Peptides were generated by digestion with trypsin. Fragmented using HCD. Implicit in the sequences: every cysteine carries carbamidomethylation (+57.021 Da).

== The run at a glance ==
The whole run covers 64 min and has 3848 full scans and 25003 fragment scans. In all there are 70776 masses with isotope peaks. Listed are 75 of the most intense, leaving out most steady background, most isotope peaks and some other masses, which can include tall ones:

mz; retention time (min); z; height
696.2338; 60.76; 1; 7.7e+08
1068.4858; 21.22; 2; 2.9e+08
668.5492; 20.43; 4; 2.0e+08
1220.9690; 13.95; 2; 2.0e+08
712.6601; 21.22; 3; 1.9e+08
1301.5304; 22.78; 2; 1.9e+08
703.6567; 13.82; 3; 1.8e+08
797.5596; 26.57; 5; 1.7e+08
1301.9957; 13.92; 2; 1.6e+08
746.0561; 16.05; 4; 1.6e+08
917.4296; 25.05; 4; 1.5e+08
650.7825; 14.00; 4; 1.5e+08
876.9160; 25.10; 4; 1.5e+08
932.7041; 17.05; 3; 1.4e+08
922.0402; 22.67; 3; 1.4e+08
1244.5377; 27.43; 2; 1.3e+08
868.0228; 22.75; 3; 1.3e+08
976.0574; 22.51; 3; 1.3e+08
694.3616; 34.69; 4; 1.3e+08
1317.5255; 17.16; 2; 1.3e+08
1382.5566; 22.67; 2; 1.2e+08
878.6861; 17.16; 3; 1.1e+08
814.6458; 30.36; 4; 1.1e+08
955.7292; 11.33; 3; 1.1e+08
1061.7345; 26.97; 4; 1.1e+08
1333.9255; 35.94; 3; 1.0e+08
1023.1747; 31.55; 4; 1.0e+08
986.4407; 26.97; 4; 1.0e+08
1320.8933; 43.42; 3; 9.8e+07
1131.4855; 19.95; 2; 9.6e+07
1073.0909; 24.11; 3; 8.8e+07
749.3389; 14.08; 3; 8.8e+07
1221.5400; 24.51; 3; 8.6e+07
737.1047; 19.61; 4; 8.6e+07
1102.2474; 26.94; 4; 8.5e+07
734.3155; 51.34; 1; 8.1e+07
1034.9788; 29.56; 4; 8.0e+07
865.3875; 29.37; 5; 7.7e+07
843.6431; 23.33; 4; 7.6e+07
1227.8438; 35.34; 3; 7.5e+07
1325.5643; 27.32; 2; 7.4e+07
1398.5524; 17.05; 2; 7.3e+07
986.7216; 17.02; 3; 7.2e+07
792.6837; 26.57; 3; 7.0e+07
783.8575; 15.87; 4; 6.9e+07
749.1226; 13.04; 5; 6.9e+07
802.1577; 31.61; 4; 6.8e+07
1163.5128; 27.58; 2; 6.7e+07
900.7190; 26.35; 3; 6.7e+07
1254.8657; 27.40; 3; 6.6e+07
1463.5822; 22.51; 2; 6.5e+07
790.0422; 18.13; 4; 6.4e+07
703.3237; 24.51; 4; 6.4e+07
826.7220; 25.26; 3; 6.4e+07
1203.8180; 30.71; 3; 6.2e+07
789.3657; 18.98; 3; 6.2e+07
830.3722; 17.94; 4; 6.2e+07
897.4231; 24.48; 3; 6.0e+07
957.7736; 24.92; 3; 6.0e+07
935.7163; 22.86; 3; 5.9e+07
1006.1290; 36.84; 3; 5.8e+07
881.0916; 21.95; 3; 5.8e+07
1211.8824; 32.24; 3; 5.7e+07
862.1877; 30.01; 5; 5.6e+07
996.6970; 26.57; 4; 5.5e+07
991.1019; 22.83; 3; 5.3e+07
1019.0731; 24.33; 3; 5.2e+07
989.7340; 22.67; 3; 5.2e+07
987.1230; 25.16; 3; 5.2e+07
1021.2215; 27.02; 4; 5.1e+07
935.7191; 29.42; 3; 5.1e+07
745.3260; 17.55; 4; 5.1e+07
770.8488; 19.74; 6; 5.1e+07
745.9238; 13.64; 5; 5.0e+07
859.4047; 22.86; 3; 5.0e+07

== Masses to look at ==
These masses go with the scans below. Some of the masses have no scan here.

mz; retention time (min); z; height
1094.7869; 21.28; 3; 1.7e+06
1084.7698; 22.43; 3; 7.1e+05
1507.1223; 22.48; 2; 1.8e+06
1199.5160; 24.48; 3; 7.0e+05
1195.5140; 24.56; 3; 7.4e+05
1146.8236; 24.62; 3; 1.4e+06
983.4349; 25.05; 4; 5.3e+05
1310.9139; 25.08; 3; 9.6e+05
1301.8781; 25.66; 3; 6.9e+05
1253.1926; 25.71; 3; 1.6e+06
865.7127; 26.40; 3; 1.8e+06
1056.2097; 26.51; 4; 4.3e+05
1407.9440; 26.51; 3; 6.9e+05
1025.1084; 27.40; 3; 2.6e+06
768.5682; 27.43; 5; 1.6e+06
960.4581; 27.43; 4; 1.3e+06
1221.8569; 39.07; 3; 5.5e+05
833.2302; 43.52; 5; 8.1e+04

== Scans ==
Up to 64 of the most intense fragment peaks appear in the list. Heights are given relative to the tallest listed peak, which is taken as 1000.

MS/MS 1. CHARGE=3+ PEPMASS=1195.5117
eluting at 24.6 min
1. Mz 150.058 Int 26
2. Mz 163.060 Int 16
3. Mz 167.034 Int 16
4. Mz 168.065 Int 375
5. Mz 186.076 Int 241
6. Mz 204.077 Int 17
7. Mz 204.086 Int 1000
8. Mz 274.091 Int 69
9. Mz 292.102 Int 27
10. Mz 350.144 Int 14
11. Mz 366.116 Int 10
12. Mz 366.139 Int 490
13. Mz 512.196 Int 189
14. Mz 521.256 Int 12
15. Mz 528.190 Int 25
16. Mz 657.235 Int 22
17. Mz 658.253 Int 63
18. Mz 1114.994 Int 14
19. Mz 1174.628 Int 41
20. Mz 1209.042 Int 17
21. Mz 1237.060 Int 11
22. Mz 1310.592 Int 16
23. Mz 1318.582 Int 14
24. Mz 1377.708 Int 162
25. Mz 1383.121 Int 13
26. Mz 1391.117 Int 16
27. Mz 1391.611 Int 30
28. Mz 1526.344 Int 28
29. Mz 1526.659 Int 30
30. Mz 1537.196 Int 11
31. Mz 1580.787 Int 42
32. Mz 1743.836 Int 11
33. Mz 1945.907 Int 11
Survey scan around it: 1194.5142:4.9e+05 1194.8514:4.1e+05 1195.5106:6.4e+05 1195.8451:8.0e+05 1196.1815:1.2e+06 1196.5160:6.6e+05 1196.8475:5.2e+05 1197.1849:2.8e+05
Assigned peaks: no ion series assigned
Hits: no reliable match

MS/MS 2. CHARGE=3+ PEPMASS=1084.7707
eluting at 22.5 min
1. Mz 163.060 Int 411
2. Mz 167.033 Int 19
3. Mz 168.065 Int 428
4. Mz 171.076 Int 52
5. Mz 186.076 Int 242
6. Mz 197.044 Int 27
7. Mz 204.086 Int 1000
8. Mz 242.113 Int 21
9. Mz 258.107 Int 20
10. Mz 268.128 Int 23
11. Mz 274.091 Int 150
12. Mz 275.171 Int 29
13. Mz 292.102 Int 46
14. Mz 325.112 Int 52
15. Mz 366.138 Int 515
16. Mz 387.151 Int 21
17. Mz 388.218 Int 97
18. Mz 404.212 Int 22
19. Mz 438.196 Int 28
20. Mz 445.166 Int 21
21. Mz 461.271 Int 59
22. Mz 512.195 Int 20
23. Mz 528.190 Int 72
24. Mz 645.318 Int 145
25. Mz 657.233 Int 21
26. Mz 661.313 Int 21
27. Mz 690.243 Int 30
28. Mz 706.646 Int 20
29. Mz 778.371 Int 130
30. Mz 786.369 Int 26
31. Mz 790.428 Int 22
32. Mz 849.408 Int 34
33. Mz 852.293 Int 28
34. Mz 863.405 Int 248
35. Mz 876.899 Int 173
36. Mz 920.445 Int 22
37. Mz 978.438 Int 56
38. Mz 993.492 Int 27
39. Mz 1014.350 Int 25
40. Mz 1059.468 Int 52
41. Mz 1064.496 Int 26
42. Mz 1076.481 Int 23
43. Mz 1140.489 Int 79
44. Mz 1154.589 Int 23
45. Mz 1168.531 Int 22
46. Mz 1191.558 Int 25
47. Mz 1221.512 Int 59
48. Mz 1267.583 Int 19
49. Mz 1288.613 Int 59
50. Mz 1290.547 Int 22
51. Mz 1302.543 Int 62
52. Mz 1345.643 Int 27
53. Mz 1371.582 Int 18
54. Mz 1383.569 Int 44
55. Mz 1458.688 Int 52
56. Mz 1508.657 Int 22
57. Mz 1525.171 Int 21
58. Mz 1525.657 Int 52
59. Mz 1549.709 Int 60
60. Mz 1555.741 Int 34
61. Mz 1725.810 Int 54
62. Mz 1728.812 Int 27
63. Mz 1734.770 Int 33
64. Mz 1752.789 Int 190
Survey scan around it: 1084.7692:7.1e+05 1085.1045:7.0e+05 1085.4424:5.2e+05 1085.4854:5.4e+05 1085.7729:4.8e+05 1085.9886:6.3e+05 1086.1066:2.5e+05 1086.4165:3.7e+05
Assigned peaks: y2 +QK = 275.17, y4 +SV = 461.27, y7 +TDI = 790.43, y9 +NC = 1064.50, b4 = 387.15, y12-NH3 = 1288.61, HexNAc-2H2O = 168.07, HexNAc-H2O = 186.08, HexNAc = 204.09, HexHexNAc = 366.14, Hex2HexNAc = 528.19, Y3+++ = 706.65, Y1++ = 876.90, Y2++ = 978.44, Y3++ = 1059.47, Y4++ = 1140.49, Y5++ = 1221.51, Y0 = 1549.71, Y1 = 1752.79, int(DAA) = 258.11
Hits: {"EDAAVNCTDISVQK plus an N-glycan near 1703 Da; its composition is open": "90%"}

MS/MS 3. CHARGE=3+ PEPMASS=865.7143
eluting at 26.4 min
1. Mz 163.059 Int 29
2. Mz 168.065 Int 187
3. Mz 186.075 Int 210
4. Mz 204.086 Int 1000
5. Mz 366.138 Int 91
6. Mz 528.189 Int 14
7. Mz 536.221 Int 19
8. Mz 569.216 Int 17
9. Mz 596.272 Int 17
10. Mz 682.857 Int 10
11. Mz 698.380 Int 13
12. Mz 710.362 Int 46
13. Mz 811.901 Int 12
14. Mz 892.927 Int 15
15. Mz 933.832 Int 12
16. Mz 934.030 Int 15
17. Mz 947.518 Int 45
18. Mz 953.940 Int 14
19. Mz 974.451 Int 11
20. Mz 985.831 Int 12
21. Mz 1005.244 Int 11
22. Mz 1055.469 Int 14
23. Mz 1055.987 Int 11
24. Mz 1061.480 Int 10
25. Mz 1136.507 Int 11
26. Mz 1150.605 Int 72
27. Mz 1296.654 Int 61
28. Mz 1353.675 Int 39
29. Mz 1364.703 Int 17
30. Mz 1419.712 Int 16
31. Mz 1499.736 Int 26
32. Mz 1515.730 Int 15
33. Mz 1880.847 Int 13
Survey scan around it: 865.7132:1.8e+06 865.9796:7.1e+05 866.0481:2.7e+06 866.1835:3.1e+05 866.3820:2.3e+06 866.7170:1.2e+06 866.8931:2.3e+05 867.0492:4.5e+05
Assigned peaks: no ion series assigned
Hits: no confident match

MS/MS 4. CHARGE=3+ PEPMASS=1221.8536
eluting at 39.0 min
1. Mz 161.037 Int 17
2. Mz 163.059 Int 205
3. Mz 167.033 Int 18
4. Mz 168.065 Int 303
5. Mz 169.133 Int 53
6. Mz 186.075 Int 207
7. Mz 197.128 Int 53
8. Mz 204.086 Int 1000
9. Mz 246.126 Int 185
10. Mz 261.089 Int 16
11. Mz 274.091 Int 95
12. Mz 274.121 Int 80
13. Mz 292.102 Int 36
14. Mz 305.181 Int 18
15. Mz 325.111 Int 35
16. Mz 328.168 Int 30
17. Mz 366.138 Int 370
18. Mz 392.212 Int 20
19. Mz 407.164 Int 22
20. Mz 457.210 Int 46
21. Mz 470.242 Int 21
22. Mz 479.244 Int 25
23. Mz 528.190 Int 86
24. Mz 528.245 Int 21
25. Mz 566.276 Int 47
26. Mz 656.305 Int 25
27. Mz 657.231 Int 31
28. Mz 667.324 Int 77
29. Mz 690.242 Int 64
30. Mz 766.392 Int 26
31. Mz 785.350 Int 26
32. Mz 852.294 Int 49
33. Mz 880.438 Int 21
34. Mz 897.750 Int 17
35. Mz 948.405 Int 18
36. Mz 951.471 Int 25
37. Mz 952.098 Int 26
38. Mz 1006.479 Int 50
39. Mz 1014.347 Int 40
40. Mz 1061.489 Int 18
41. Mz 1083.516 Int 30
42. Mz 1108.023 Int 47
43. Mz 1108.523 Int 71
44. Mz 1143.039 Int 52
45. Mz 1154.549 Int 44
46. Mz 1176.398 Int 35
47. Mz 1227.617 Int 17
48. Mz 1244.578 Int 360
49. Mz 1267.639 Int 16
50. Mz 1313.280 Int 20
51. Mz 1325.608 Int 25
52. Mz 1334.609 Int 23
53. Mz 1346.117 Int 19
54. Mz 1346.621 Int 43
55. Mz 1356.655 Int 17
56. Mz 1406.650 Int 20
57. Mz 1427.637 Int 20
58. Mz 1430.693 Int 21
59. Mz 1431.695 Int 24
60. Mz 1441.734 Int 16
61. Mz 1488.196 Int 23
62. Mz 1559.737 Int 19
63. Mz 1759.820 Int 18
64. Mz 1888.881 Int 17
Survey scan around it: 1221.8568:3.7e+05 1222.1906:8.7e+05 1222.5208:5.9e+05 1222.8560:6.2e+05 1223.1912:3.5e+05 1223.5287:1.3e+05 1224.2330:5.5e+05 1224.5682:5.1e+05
Assigned peaks: y3 +SAK = 305.18, y4 +S = 392.21, y5 +S = 479.24, y6 +S = 566.28, y7 +T = 667.32, y8 +V = 766.39, y9 +N = 880.44, y10 +A = 951.47, y12 +YI = 1227.62, y13 +E = 1356.66, y19++ = 1006.48, b2 +CI = 274.12, b4 +PV = 470.24, b11 = 1334.61, a2 = 246.13, HexNAc-2H2O = 168.07, HexNAc-H2O = 186.08, HexNAc = 204.09, HexHexNAc = 366.14, Hex2HexNAc = 528.19, Y2+++ = 897.75, Y0++ = 1143.04, Y1++ = 1244.58, Y2++ = 1346.12, int(PV-CO) = 169.13, int(PV) = 197.13, int(ME) = 261.09, int(PVM) = 328.17, int(PVME) = 457.21, int(PVMEA) = 528.25, int(PVMEAQ) = 656.31, Y2++ 13C = 1346.62
Hits: {"CIPVMEAQEYIANVTSSSSAK with an N-glycan of about 1378 Da, composition not settled": "90%"}

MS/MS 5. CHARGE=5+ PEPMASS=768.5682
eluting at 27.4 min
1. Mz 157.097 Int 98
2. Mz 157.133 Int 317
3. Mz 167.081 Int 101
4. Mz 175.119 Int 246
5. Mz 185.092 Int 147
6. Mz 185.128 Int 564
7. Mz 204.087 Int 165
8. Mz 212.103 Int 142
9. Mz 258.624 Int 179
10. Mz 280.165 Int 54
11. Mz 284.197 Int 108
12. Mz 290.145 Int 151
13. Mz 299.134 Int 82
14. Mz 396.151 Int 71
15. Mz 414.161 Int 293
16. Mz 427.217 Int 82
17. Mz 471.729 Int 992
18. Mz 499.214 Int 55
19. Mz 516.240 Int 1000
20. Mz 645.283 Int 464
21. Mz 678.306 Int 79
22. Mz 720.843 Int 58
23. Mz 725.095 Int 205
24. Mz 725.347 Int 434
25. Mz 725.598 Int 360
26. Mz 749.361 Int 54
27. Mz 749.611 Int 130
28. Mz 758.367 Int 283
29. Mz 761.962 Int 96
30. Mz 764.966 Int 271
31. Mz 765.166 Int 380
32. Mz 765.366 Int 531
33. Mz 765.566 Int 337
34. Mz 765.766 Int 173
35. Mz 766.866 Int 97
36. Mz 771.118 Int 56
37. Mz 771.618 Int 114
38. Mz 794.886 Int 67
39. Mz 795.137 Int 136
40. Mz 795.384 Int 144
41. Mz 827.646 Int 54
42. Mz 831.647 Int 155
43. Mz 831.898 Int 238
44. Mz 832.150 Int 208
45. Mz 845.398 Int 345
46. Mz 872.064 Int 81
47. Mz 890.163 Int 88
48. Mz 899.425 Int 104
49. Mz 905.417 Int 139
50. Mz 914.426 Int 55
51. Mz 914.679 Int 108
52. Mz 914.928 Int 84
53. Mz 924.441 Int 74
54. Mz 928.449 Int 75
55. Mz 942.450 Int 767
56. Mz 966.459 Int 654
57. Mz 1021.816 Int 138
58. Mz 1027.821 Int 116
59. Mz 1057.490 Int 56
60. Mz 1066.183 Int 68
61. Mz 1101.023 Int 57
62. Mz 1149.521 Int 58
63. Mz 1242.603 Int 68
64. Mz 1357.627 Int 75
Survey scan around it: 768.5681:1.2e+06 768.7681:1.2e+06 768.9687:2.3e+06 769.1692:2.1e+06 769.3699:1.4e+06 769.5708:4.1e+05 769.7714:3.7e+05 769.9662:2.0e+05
Assigned peaks: y1 +R = 175.12, y2 +D = 290.15, y4 +PE = 516.24, y4++ = 258.62, y5 +E = 645.28, y6 +L = 758.37, y7 +S = 845.40, y8 +P = 942.45, y8++ = 471.73, y12++ = 678.31, b2 +IA = 185.13, b3 +V = 284.20, b24++ = 1242.60, b28+++ = 966.46, b30+++ +PS = 1027.82, y4-NH3 = 499.21, y8-H2O = 924.44, a2 = 157.13, precursor-H2O^5 = 764.97, precursor-NH3^5 = 765.17, int(GV) = 157.10, int(PS-H2O) = 167.08, int(PS) = 185.09, int(PN) = 212.10, int(PNS) = 299.13, int(PNSD) = 414.16, int(PSLE) = 427.22, precursor-NH3^5 13C = 765.37, precursor-NH3^5 13C2 = 765.57, precursor-NH3^5 13C3 = 765.77
Hits: {"IAVSTQAWNQHSGVVRPDGHSQGAPNSDPSLEPEDR": "90%"}

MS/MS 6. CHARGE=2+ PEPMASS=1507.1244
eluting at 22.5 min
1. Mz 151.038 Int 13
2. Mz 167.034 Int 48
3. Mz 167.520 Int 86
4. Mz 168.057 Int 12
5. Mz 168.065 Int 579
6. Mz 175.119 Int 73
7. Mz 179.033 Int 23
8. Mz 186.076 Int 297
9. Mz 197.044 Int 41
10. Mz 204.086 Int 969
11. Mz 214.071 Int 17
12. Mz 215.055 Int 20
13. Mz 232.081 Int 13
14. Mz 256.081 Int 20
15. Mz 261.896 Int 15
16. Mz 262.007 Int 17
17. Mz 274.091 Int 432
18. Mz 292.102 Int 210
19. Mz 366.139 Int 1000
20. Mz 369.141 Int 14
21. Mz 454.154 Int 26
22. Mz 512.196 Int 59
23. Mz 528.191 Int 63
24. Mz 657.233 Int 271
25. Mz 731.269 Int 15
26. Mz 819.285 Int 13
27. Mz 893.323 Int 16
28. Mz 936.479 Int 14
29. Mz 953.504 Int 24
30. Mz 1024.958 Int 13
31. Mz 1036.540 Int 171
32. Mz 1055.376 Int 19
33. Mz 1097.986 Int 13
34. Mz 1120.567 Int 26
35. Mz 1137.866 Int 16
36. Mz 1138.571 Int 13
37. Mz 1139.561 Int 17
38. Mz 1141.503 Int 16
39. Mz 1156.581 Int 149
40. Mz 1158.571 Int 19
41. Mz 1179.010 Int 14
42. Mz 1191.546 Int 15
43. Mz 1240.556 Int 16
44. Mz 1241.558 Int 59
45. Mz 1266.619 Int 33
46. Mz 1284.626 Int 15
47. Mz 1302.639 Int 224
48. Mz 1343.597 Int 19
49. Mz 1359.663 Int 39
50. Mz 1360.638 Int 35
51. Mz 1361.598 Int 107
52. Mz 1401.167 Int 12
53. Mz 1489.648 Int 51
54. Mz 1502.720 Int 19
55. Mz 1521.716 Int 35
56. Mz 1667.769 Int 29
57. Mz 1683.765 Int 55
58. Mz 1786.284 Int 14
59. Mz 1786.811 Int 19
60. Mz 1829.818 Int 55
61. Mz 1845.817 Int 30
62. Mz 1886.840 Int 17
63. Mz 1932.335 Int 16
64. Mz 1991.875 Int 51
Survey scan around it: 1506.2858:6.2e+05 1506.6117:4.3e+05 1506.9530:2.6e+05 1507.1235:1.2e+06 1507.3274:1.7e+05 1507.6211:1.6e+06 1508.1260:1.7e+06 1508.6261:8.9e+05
Assigned peaks: no ion series assigned
Hits: unidentified

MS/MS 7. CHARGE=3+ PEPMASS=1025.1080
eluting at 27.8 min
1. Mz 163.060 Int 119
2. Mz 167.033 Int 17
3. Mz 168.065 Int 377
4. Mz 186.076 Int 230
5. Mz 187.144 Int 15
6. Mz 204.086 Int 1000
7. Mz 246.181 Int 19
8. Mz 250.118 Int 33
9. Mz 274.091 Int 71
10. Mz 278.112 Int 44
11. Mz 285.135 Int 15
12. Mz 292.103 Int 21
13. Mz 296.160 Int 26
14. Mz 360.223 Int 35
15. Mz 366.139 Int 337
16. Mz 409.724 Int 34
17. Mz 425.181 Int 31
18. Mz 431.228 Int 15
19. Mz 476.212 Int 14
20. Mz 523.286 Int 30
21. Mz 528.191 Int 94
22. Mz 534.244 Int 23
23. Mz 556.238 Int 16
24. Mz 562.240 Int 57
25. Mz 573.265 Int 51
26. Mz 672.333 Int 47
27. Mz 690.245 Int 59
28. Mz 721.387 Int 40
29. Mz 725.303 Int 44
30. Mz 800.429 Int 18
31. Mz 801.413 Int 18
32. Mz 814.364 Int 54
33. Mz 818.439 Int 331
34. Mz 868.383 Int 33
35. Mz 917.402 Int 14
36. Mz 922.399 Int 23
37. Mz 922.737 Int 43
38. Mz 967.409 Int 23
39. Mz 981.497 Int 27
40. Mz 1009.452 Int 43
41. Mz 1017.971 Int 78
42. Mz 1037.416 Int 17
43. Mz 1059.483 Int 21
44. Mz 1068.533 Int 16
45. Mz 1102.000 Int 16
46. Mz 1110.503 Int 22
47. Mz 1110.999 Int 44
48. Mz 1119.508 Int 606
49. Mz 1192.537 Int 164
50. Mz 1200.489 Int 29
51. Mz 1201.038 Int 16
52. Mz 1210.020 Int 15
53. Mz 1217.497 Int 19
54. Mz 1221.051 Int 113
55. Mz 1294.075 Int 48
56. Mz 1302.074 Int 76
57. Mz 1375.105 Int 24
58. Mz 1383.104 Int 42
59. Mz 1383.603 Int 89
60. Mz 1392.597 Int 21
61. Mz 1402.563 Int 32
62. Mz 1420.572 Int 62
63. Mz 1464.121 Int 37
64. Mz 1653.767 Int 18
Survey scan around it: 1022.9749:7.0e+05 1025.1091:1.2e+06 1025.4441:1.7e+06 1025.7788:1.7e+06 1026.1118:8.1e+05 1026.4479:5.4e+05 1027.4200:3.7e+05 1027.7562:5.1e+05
Assigned peaks: y2 +VK = 246.18, y3 +N = 360.22, y4 +Y = 523.29, y6 +PT = 721.39, y7 +P = 818.44, y7++ = 409.72, y8 +Y = 981.50, y9 +S = 1068.53, b2 +NY = 278.11, b3 +F = 425.18, b4 +H = 562.24, b5 +Y = 725.30, b7 +NQ = 967.41, b9 +SY = 1217.50, y7-H2O = 800.43, y7-NH3 = 801.41, b8-NH3 = 1037.42, a2 = 250.12, a4 = 534.24, HexNAc-2H2O = 168.07, HexNAc-H2O = 186.08, HexNAc = 204.09, HexHexNAc = 366.14, Hex2HexNAc = 528.19, Y2+++ = 814.36, Y3+++ = 868.38, Y4+++ = 922.40, Y0++ = 1017.97, Y1++ = 1119.51, Y1+Fuc++ = 1192.54, Y2++ = 1221.05, Y2+Fuc++ = 1294.08, Y3++ = 1302.07, Y4++ = 1383.10, Y5++ = 1464.12, int(FH) = 285.14, int(PPT) = 296.16, int(QSYP) = 476.21, int(PPTYN) = 573.27, int(PPTYNV) = 672.33, Y4+++ 13C = 922.74, Y4++ 13C = 1383.60
Hits: {"NYFHYNQSYPPTYNVK, glycosylated (about 1038 Da of glycan, composition uncertain)": "90%"}

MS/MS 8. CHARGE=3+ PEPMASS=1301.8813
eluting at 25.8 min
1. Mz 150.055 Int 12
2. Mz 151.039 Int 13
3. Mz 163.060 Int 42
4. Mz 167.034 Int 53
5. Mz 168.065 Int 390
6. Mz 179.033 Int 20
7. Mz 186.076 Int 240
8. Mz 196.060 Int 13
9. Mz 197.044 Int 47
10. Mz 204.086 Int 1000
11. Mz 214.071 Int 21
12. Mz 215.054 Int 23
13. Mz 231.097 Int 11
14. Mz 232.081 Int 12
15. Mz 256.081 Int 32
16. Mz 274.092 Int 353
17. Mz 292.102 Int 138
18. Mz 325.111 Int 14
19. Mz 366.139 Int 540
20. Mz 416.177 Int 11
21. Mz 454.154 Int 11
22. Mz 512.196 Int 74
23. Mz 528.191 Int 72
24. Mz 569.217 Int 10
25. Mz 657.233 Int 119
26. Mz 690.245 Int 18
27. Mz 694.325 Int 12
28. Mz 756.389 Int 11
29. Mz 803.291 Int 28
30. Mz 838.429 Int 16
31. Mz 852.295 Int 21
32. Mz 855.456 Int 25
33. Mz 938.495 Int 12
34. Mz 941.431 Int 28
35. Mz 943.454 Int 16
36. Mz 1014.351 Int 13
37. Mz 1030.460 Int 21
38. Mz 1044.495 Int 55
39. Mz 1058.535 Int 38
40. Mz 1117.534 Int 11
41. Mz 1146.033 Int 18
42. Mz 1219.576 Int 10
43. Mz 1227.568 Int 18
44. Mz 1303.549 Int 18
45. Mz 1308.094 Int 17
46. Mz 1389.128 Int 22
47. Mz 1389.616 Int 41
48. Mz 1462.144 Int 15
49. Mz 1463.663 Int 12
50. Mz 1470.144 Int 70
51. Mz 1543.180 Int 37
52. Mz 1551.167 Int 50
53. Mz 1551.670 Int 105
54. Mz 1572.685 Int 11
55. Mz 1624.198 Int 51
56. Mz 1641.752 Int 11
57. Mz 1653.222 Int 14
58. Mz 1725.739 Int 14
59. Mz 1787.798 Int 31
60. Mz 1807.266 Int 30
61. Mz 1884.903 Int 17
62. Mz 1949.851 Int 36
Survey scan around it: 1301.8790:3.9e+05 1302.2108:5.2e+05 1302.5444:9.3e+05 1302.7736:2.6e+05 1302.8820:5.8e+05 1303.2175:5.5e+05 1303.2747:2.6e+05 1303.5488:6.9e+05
Assigned peaks: no ion series assigned
Hits: not identified

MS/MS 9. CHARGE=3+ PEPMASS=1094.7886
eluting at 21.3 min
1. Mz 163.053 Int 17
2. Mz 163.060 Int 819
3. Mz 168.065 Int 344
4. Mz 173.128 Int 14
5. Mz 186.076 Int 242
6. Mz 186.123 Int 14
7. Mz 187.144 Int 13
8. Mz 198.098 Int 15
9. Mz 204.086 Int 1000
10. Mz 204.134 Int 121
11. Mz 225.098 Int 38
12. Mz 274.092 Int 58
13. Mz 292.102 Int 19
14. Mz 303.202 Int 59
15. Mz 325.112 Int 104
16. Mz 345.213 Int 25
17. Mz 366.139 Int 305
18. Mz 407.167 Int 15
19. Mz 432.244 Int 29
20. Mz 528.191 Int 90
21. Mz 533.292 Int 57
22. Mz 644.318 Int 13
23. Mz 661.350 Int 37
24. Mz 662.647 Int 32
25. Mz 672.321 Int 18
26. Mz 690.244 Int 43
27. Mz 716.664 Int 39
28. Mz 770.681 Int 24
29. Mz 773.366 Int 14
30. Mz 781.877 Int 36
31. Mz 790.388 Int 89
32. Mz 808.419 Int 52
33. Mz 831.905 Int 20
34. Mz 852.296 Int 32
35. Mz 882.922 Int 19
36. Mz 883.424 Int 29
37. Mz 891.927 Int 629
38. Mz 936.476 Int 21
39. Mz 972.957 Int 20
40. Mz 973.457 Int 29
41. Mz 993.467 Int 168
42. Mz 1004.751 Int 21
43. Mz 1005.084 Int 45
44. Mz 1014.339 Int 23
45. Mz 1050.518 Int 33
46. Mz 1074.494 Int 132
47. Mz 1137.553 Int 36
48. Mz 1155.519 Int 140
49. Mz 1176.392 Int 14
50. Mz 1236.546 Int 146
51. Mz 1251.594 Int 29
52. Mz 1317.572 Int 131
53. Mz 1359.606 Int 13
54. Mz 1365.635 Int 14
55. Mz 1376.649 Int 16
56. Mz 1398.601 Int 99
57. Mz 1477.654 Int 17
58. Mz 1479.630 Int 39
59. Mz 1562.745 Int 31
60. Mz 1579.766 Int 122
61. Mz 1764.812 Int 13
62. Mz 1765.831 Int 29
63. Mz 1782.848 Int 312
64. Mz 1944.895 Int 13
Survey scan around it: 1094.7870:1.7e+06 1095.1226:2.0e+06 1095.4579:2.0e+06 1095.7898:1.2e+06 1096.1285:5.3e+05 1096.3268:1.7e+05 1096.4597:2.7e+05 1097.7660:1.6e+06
Assigned peaks: y2 +GK = 204.13, y3 +V = 303.20, y4 +E = 432.24, y5 +T = 533.29, y6 +Q = 661.35, y7 +F = 808.42, y8 +Q = 936.48, y9 +N = 1050.52, y10 +S = 1137.55, y11 +N = 1251.59, y12 +N = 1365.64, b12 = 1376.65, y2-H2O = 186.12, y6-NH3 = 644.32, b12-NH3 = 1359.61, a2 = 187.14, HexNAc-2H2O = 168.07, HexNAc-H2O = 186.08, HexNAc = 204.09, HexHexNAc = 366.14, Hex2HexNAc = 528.19, Y2+++ = 662.65, Y3+++ = 716.66, Y4+++ = 770.68, Y0++ = 790.39, Y1++ = 891.93, Y2++ = 993.47, Y3++ = 1074.49, Y4++ = 1155.52, Y5++ = 1236.55, Y0 = 1579.77, Y1 = 1782.85
Hits: {"LTNNSNQFQTEVGK, glycosylated (about 1703 Da of glycan, composition uncertain)": "90%"}

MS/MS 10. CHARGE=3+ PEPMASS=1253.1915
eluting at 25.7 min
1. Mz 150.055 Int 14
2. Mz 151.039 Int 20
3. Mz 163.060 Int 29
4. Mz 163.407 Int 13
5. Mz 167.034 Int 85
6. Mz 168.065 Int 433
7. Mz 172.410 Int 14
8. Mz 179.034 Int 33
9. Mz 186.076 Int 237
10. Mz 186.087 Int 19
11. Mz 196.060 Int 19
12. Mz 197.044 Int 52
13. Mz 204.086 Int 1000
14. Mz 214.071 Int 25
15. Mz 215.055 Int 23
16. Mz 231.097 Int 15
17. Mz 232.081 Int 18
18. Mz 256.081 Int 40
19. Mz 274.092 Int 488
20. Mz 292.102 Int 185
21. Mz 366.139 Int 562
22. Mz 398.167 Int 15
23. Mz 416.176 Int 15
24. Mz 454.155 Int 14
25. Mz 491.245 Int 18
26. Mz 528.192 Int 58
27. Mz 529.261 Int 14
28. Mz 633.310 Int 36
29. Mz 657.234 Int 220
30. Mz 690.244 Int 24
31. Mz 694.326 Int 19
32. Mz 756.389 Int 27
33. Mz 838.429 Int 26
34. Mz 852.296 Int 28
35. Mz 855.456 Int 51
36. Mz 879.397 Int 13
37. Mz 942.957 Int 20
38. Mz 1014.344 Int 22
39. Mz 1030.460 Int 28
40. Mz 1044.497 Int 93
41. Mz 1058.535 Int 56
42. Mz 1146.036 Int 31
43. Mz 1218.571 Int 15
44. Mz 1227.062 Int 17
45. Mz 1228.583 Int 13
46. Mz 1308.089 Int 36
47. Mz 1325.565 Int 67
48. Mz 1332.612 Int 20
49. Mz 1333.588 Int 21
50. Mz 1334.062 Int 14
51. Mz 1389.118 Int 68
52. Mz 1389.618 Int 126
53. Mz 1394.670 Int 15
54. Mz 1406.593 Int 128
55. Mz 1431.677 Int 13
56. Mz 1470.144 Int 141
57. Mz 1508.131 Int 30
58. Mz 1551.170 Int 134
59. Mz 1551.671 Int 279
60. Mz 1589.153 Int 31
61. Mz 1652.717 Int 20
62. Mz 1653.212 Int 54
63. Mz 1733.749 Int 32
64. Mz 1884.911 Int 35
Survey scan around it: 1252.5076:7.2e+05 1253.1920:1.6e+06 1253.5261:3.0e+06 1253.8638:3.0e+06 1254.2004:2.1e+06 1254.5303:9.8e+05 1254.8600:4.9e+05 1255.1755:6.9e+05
Assigned peaks: y4 = 491.25, y8 = 855.46, b2 +GQ = 186.09, b4 +TE = 416.18, b5 +I = 529.26, b7 +QV = 756.39, b9 +NC = 1030.46, b13 = 1394.67, y8-NH3 = 838.43, b4-H2O = 398.17, HexNAc-2H2O = 168.07, HexNAc-H2O = 186.08, HexNAc = 204.09, NeuAc-H2O = 274.09, NeuAc = 292.10, HexHexNAc = 366.14, Hex2HexNAc = 528.19, HexHexNAcNeuAc = 657.23, Y0++ = 942.96, Y1++ = 1044.50, Y2++ = 1146.04, Y3++ = 1227.06, Y4++ = 1308.09, Y5++ = 1389.12, Y0 = 1884.91, int(TE) = 231.10, Y5++ 13C = 1389.62
Hits: {"GQTEIQVNCPPAVTENK carrying about 1873 Da of N-glycan of unsettled composition": "90%"}

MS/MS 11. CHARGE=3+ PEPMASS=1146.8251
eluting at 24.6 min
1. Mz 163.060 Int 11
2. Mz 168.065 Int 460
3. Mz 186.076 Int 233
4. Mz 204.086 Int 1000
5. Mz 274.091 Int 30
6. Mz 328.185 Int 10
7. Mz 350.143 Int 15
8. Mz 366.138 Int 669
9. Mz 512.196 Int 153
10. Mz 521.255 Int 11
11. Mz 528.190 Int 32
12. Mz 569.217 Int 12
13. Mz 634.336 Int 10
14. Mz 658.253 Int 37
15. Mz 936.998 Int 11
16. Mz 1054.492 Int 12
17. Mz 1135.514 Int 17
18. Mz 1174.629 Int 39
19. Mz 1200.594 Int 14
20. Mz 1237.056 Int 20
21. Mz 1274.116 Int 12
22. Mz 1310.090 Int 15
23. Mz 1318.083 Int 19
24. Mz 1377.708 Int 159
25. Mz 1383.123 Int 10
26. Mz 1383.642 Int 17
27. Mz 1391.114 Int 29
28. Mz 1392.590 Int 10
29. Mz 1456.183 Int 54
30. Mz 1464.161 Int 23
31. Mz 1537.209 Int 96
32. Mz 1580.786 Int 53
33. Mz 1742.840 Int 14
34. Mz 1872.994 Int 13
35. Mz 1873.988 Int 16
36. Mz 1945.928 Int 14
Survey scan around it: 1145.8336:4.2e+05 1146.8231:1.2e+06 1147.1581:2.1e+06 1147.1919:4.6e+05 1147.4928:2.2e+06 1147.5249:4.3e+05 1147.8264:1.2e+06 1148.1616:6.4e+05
Assigned peaks: y5 = 521.26, y6 +L = 634.34, b3 +IVD = 328.19, HexNAc-2H2O = 168.07, HexNAc-H2O = 186.08, HexNAc = 204.09, HexHexNAc = 366.14, HexHexNAcFuc = 512.20, Hex2HexNAc = 528.19, Y0 = 1174.63, Y1 = 1377.71, Y2 = 1580.79, Y3 = 1742.84
Hits: {"IVDVNLTSEGK plus an N-glycan near 2264 Da; its composition is open": "90%"}

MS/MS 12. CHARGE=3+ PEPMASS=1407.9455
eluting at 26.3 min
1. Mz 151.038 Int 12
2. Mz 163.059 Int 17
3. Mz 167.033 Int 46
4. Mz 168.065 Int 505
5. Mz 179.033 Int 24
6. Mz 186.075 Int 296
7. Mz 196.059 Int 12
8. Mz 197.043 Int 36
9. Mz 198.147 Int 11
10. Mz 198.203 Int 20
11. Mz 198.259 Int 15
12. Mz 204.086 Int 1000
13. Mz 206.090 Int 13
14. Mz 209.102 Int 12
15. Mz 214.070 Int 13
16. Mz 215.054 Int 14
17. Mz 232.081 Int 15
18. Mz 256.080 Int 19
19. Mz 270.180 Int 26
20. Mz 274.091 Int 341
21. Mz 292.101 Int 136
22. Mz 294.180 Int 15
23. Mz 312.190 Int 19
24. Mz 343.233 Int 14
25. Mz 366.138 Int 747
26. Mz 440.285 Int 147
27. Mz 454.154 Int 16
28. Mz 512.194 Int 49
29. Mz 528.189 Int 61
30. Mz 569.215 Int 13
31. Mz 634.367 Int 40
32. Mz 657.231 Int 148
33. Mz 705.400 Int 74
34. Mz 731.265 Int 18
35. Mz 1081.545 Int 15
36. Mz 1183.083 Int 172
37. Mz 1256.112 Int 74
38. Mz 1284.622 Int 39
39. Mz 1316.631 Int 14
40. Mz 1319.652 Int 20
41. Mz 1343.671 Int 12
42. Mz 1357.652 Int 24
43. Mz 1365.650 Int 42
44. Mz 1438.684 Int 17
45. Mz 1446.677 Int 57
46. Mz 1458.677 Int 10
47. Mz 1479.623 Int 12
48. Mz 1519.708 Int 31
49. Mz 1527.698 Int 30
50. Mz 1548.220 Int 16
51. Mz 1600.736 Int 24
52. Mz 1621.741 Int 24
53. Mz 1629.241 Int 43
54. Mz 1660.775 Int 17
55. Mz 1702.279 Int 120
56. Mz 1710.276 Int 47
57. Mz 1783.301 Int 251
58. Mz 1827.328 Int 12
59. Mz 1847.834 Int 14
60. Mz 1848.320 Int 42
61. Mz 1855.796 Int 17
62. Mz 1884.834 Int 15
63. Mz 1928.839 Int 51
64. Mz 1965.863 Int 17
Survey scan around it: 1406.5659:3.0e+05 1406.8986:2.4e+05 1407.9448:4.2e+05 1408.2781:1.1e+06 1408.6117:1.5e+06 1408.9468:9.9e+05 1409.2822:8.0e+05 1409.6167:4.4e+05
Assigned peaks: y3 +PVK = 343.23, y4 +P = 440.29, b3 +VAV = 270.18, b6 +VQH = 634.37, b7 +A = 705.40, b13 = 1319.65, HexNAc-2H2O = 168.07, HexNAc-H2O = 186.08, HexNAc = 204.09, NeuAc-H2O = 274.09, NeuAc = 292.10, HexHexNAc = 366.14, HexHexNAcFuc = 512.19, Hex2HexNAc = 528.19, HexHexNAcNeuAc = 657.23, Y0++ = 1081.55, Y1++ = 1183.08, Y1+Fuc++ = 1256.11, Y2++ = 1284.62, Y2+Fuc++ = 1357.65, Y3++ = 1365.65, Y4++ = 1446.68, Y5++ = 1527.70, int(HA) = 209.10, int(PPV) = 294.18
Hits: {"VAVVQHAPSESVDN[Glycan:HexNAc4Hex5Fuc1NeuAc1]ASMPPVK": "90%"}

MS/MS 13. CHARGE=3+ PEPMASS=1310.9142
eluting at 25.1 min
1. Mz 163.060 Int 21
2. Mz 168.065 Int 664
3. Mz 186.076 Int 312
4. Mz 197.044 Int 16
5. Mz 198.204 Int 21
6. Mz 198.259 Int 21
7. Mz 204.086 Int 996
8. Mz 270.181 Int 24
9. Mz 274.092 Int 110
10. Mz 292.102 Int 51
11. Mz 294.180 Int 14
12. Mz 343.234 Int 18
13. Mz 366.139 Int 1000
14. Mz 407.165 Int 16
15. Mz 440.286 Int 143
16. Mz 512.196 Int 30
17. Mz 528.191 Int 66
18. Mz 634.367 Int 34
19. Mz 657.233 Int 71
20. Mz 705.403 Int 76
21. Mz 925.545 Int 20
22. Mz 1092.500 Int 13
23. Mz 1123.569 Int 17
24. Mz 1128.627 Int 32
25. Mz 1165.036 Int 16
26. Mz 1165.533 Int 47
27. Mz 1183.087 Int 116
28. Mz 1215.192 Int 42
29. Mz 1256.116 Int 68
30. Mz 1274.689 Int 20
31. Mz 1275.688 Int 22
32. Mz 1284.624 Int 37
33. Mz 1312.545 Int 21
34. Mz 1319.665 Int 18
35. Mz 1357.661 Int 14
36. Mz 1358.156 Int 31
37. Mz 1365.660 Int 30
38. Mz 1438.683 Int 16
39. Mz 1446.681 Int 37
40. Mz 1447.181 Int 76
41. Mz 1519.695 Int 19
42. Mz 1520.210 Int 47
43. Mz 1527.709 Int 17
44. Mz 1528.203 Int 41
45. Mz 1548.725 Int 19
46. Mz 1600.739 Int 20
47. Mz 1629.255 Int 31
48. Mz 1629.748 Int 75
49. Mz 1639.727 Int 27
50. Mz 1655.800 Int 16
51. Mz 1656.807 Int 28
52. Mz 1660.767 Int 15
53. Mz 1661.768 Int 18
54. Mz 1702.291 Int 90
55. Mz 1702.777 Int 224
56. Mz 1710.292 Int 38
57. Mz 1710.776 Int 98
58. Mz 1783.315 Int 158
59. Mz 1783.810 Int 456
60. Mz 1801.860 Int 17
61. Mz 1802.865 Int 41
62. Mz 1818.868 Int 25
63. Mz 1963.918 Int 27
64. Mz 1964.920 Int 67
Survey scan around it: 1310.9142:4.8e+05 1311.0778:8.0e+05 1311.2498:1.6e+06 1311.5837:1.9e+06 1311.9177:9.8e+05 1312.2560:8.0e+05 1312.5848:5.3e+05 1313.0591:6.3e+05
Assigned peaks: y3 +PVK = 343.23, y4 +P = 440.29, b3 +VAV = 270.18, b6 +VQH = 634.37, b7 +A = 705.40, b13 = 1319.67, b18-H2O = 1801.86, HexNAc-2H2O = 168.07, HexNAc-H2O = 186.08, HexNAc = 204.09, HexHexNAc = 366.14, HexHexNAcFuc = 512.20, Hex2HexNAc = 528.19, Y1++ = 1183.09, Y1+Fuc++ = 1256.12, Y2++ = 1284.62, Y2+Fuc++ = 1357.66, Y3++ = 1365.66, Y4++ = 1446.68, Y5++ = 1527.71, int(PPV) = 294.18, Y2+Fuc++ 13C = 1358.16, Y4++ 13C = 1447.18, Y5++ 13C = 1528.20
Hits: {"VAVVQHAPSESVDNASMPPVK carrying about 1769 Da of N-glycan of unsettled composition": "90%"}

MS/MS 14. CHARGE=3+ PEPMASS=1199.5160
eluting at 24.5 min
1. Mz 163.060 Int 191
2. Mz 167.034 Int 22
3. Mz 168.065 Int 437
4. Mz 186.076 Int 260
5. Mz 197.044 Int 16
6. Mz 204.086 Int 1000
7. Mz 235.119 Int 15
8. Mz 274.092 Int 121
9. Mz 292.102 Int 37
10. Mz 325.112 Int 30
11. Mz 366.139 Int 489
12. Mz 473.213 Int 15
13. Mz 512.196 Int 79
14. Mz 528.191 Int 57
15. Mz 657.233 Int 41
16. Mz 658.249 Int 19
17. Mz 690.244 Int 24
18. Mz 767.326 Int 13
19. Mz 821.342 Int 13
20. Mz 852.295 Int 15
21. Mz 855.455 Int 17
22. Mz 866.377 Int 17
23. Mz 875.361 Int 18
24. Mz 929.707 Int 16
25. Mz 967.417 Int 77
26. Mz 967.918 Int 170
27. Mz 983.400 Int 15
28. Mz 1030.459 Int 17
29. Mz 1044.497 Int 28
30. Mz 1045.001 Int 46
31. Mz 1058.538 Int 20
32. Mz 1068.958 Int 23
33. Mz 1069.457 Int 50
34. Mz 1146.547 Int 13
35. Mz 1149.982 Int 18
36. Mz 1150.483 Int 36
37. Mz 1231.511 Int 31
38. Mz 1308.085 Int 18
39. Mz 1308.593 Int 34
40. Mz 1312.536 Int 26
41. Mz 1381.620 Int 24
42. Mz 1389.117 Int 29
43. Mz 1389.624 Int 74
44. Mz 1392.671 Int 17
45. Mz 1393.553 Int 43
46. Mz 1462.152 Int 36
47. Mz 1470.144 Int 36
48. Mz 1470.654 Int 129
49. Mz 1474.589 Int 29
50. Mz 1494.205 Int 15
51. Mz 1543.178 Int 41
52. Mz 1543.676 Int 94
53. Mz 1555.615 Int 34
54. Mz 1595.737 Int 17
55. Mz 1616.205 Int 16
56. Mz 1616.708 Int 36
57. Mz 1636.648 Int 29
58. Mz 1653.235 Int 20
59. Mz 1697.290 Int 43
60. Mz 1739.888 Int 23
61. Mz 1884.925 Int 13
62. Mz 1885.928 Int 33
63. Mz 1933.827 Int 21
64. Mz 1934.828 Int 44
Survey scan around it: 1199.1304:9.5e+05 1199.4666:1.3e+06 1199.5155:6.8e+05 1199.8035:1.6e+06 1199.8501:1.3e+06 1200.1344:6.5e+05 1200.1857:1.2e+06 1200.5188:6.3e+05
Assigned peaks: no ion series assigned
Hits: unidentified

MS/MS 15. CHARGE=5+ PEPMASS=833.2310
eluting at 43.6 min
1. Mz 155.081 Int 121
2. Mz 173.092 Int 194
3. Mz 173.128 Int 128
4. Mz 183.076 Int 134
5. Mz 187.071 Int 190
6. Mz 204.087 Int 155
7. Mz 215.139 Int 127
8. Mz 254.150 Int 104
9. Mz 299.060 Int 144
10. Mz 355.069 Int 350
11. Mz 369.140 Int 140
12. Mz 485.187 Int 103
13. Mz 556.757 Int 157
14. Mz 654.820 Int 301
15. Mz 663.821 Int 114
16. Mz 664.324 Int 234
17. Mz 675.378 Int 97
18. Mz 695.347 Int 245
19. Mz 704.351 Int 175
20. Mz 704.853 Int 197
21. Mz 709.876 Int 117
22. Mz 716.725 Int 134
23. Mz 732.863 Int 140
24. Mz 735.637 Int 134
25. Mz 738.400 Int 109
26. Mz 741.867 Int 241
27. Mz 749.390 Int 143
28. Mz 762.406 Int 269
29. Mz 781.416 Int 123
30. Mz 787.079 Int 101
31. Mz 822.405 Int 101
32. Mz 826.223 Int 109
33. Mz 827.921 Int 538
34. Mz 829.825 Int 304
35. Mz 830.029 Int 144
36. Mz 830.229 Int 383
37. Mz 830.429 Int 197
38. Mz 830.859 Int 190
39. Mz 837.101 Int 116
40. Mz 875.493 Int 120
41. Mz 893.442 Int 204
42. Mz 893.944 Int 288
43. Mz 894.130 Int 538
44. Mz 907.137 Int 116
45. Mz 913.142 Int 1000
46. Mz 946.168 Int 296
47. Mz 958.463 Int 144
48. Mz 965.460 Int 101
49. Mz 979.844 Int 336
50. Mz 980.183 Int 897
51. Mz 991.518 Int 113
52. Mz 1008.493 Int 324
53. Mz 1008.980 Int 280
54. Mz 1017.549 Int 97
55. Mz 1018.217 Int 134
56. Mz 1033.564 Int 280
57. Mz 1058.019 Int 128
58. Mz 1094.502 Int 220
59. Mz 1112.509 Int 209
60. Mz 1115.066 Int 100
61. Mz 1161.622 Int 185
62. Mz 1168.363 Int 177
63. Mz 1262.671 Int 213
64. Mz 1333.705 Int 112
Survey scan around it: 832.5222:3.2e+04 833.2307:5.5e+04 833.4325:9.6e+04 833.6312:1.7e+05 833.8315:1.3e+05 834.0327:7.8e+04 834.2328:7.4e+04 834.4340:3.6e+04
Assigned peaks: y6 = 675.38, y7 +S = 762.41, y8 +L = 875.49, y10 +SA = 1033.56, y11 +Q = 1161.62, y12 +T = 1262.67, y13 +A = 1333.71, y16++ +GTY = 827.92, y17++ +M = 893.44, y19++ +TE = 1008.49, y20++ +V = 1058.02, y25+++ = 894.13, y26+++ +G = 913.14, y27+++ +V = 946.17, y28+++ +T = 979.84, y29+++ +I = 1017.55, b10 = 1112.51, b10++ = 556.76, b12++ +IT = 663.82, b14++ +VG = 741.87, b2-H2O = 183.08, b4-H2O = 369.14, b9-H2O = 965.46, b10-H2O = 1094.50, b12-H2O++ = 654.82, b13-H2O++ = 704.35, b14-H2O++ = 732.86, a2 = 173.09, precursor-NH3^5 = 829.83, int(GP) = 155.08, int(GE) = 187.07, int(IT) = 215.14, int(VGP) = 254.15, int(PEEE) = 485.19, b13-H2O++ 13C = 704.85, precursor-NH3^5 13C = 830.03, precursor-NH3^5 13C2 = 830.23, precursor-NH3^5 13C3 = 830.43, y17++ 13C = 893.94, y28+++ 13C = 980.18
Hits: {"EAGELKPEEEITVGPVQKLVTEMGTYATQSALSSSRPTK": "90%"}

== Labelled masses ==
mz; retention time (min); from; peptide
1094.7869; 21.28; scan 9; LTNNSNQFQTEVGK plus an N-glycan near 1703 Da; its composition is open
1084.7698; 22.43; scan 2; EDAAVNCTDISVQK with an N-glycan of about 1703 Da, composition not settled
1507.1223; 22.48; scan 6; not assigned
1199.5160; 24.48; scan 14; not assigned
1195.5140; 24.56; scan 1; not assigned
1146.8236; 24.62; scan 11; IVDVNLTSEGK with an N-glycan of about 2264 Da, composition not settled
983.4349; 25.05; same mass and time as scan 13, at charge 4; VAVVQHAPSESVDNASMPPVK carrying about 1769 Da of N-glycan of unsettled composition
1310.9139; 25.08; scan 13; VAVVQHAPSESVDNASMPPVK with an N-glycan of about 1769 Da, composition not settled
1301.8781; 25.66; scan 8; not assigned
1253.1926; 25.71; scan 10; GQTEIQVNCPPAVTENK with an N-glycan of about 1873 Da, composition not settled
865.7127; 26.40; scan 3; not assigned
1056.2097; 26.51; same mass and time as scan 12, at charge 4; VAVVQHAPSESVDN[Glycan:HexNAc4Hex5Fuc1NeuAc1]ASMPPVK
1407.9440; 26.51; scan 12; VAVVQHAPSESVDN[Glycan:HexNAc4Hex5Fuc1NeuAc1]ASMPPVK
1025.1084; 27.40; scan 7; NYFHYNQSYPPTYNVK, glycosylated (about 1038 Da of glycan, composition uncertain)
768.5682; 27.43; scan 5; IAVSTQAWNQHSGVVRPDGHSQGAPNSDPSLEPEDR
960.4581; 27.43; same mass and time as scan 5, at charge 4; IAVSTQAWNQHSGVVRPDGHSQGAPNSDPSLEPEDR
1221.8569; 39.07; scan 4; CIPVMEAQEYIANVTSSSSAK plus an N-glycan near 1378 Da; its composition is open
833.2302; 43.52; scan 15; EAGELKPEEEITVGPVQKLVTEMGTYATQSALSSSRPTK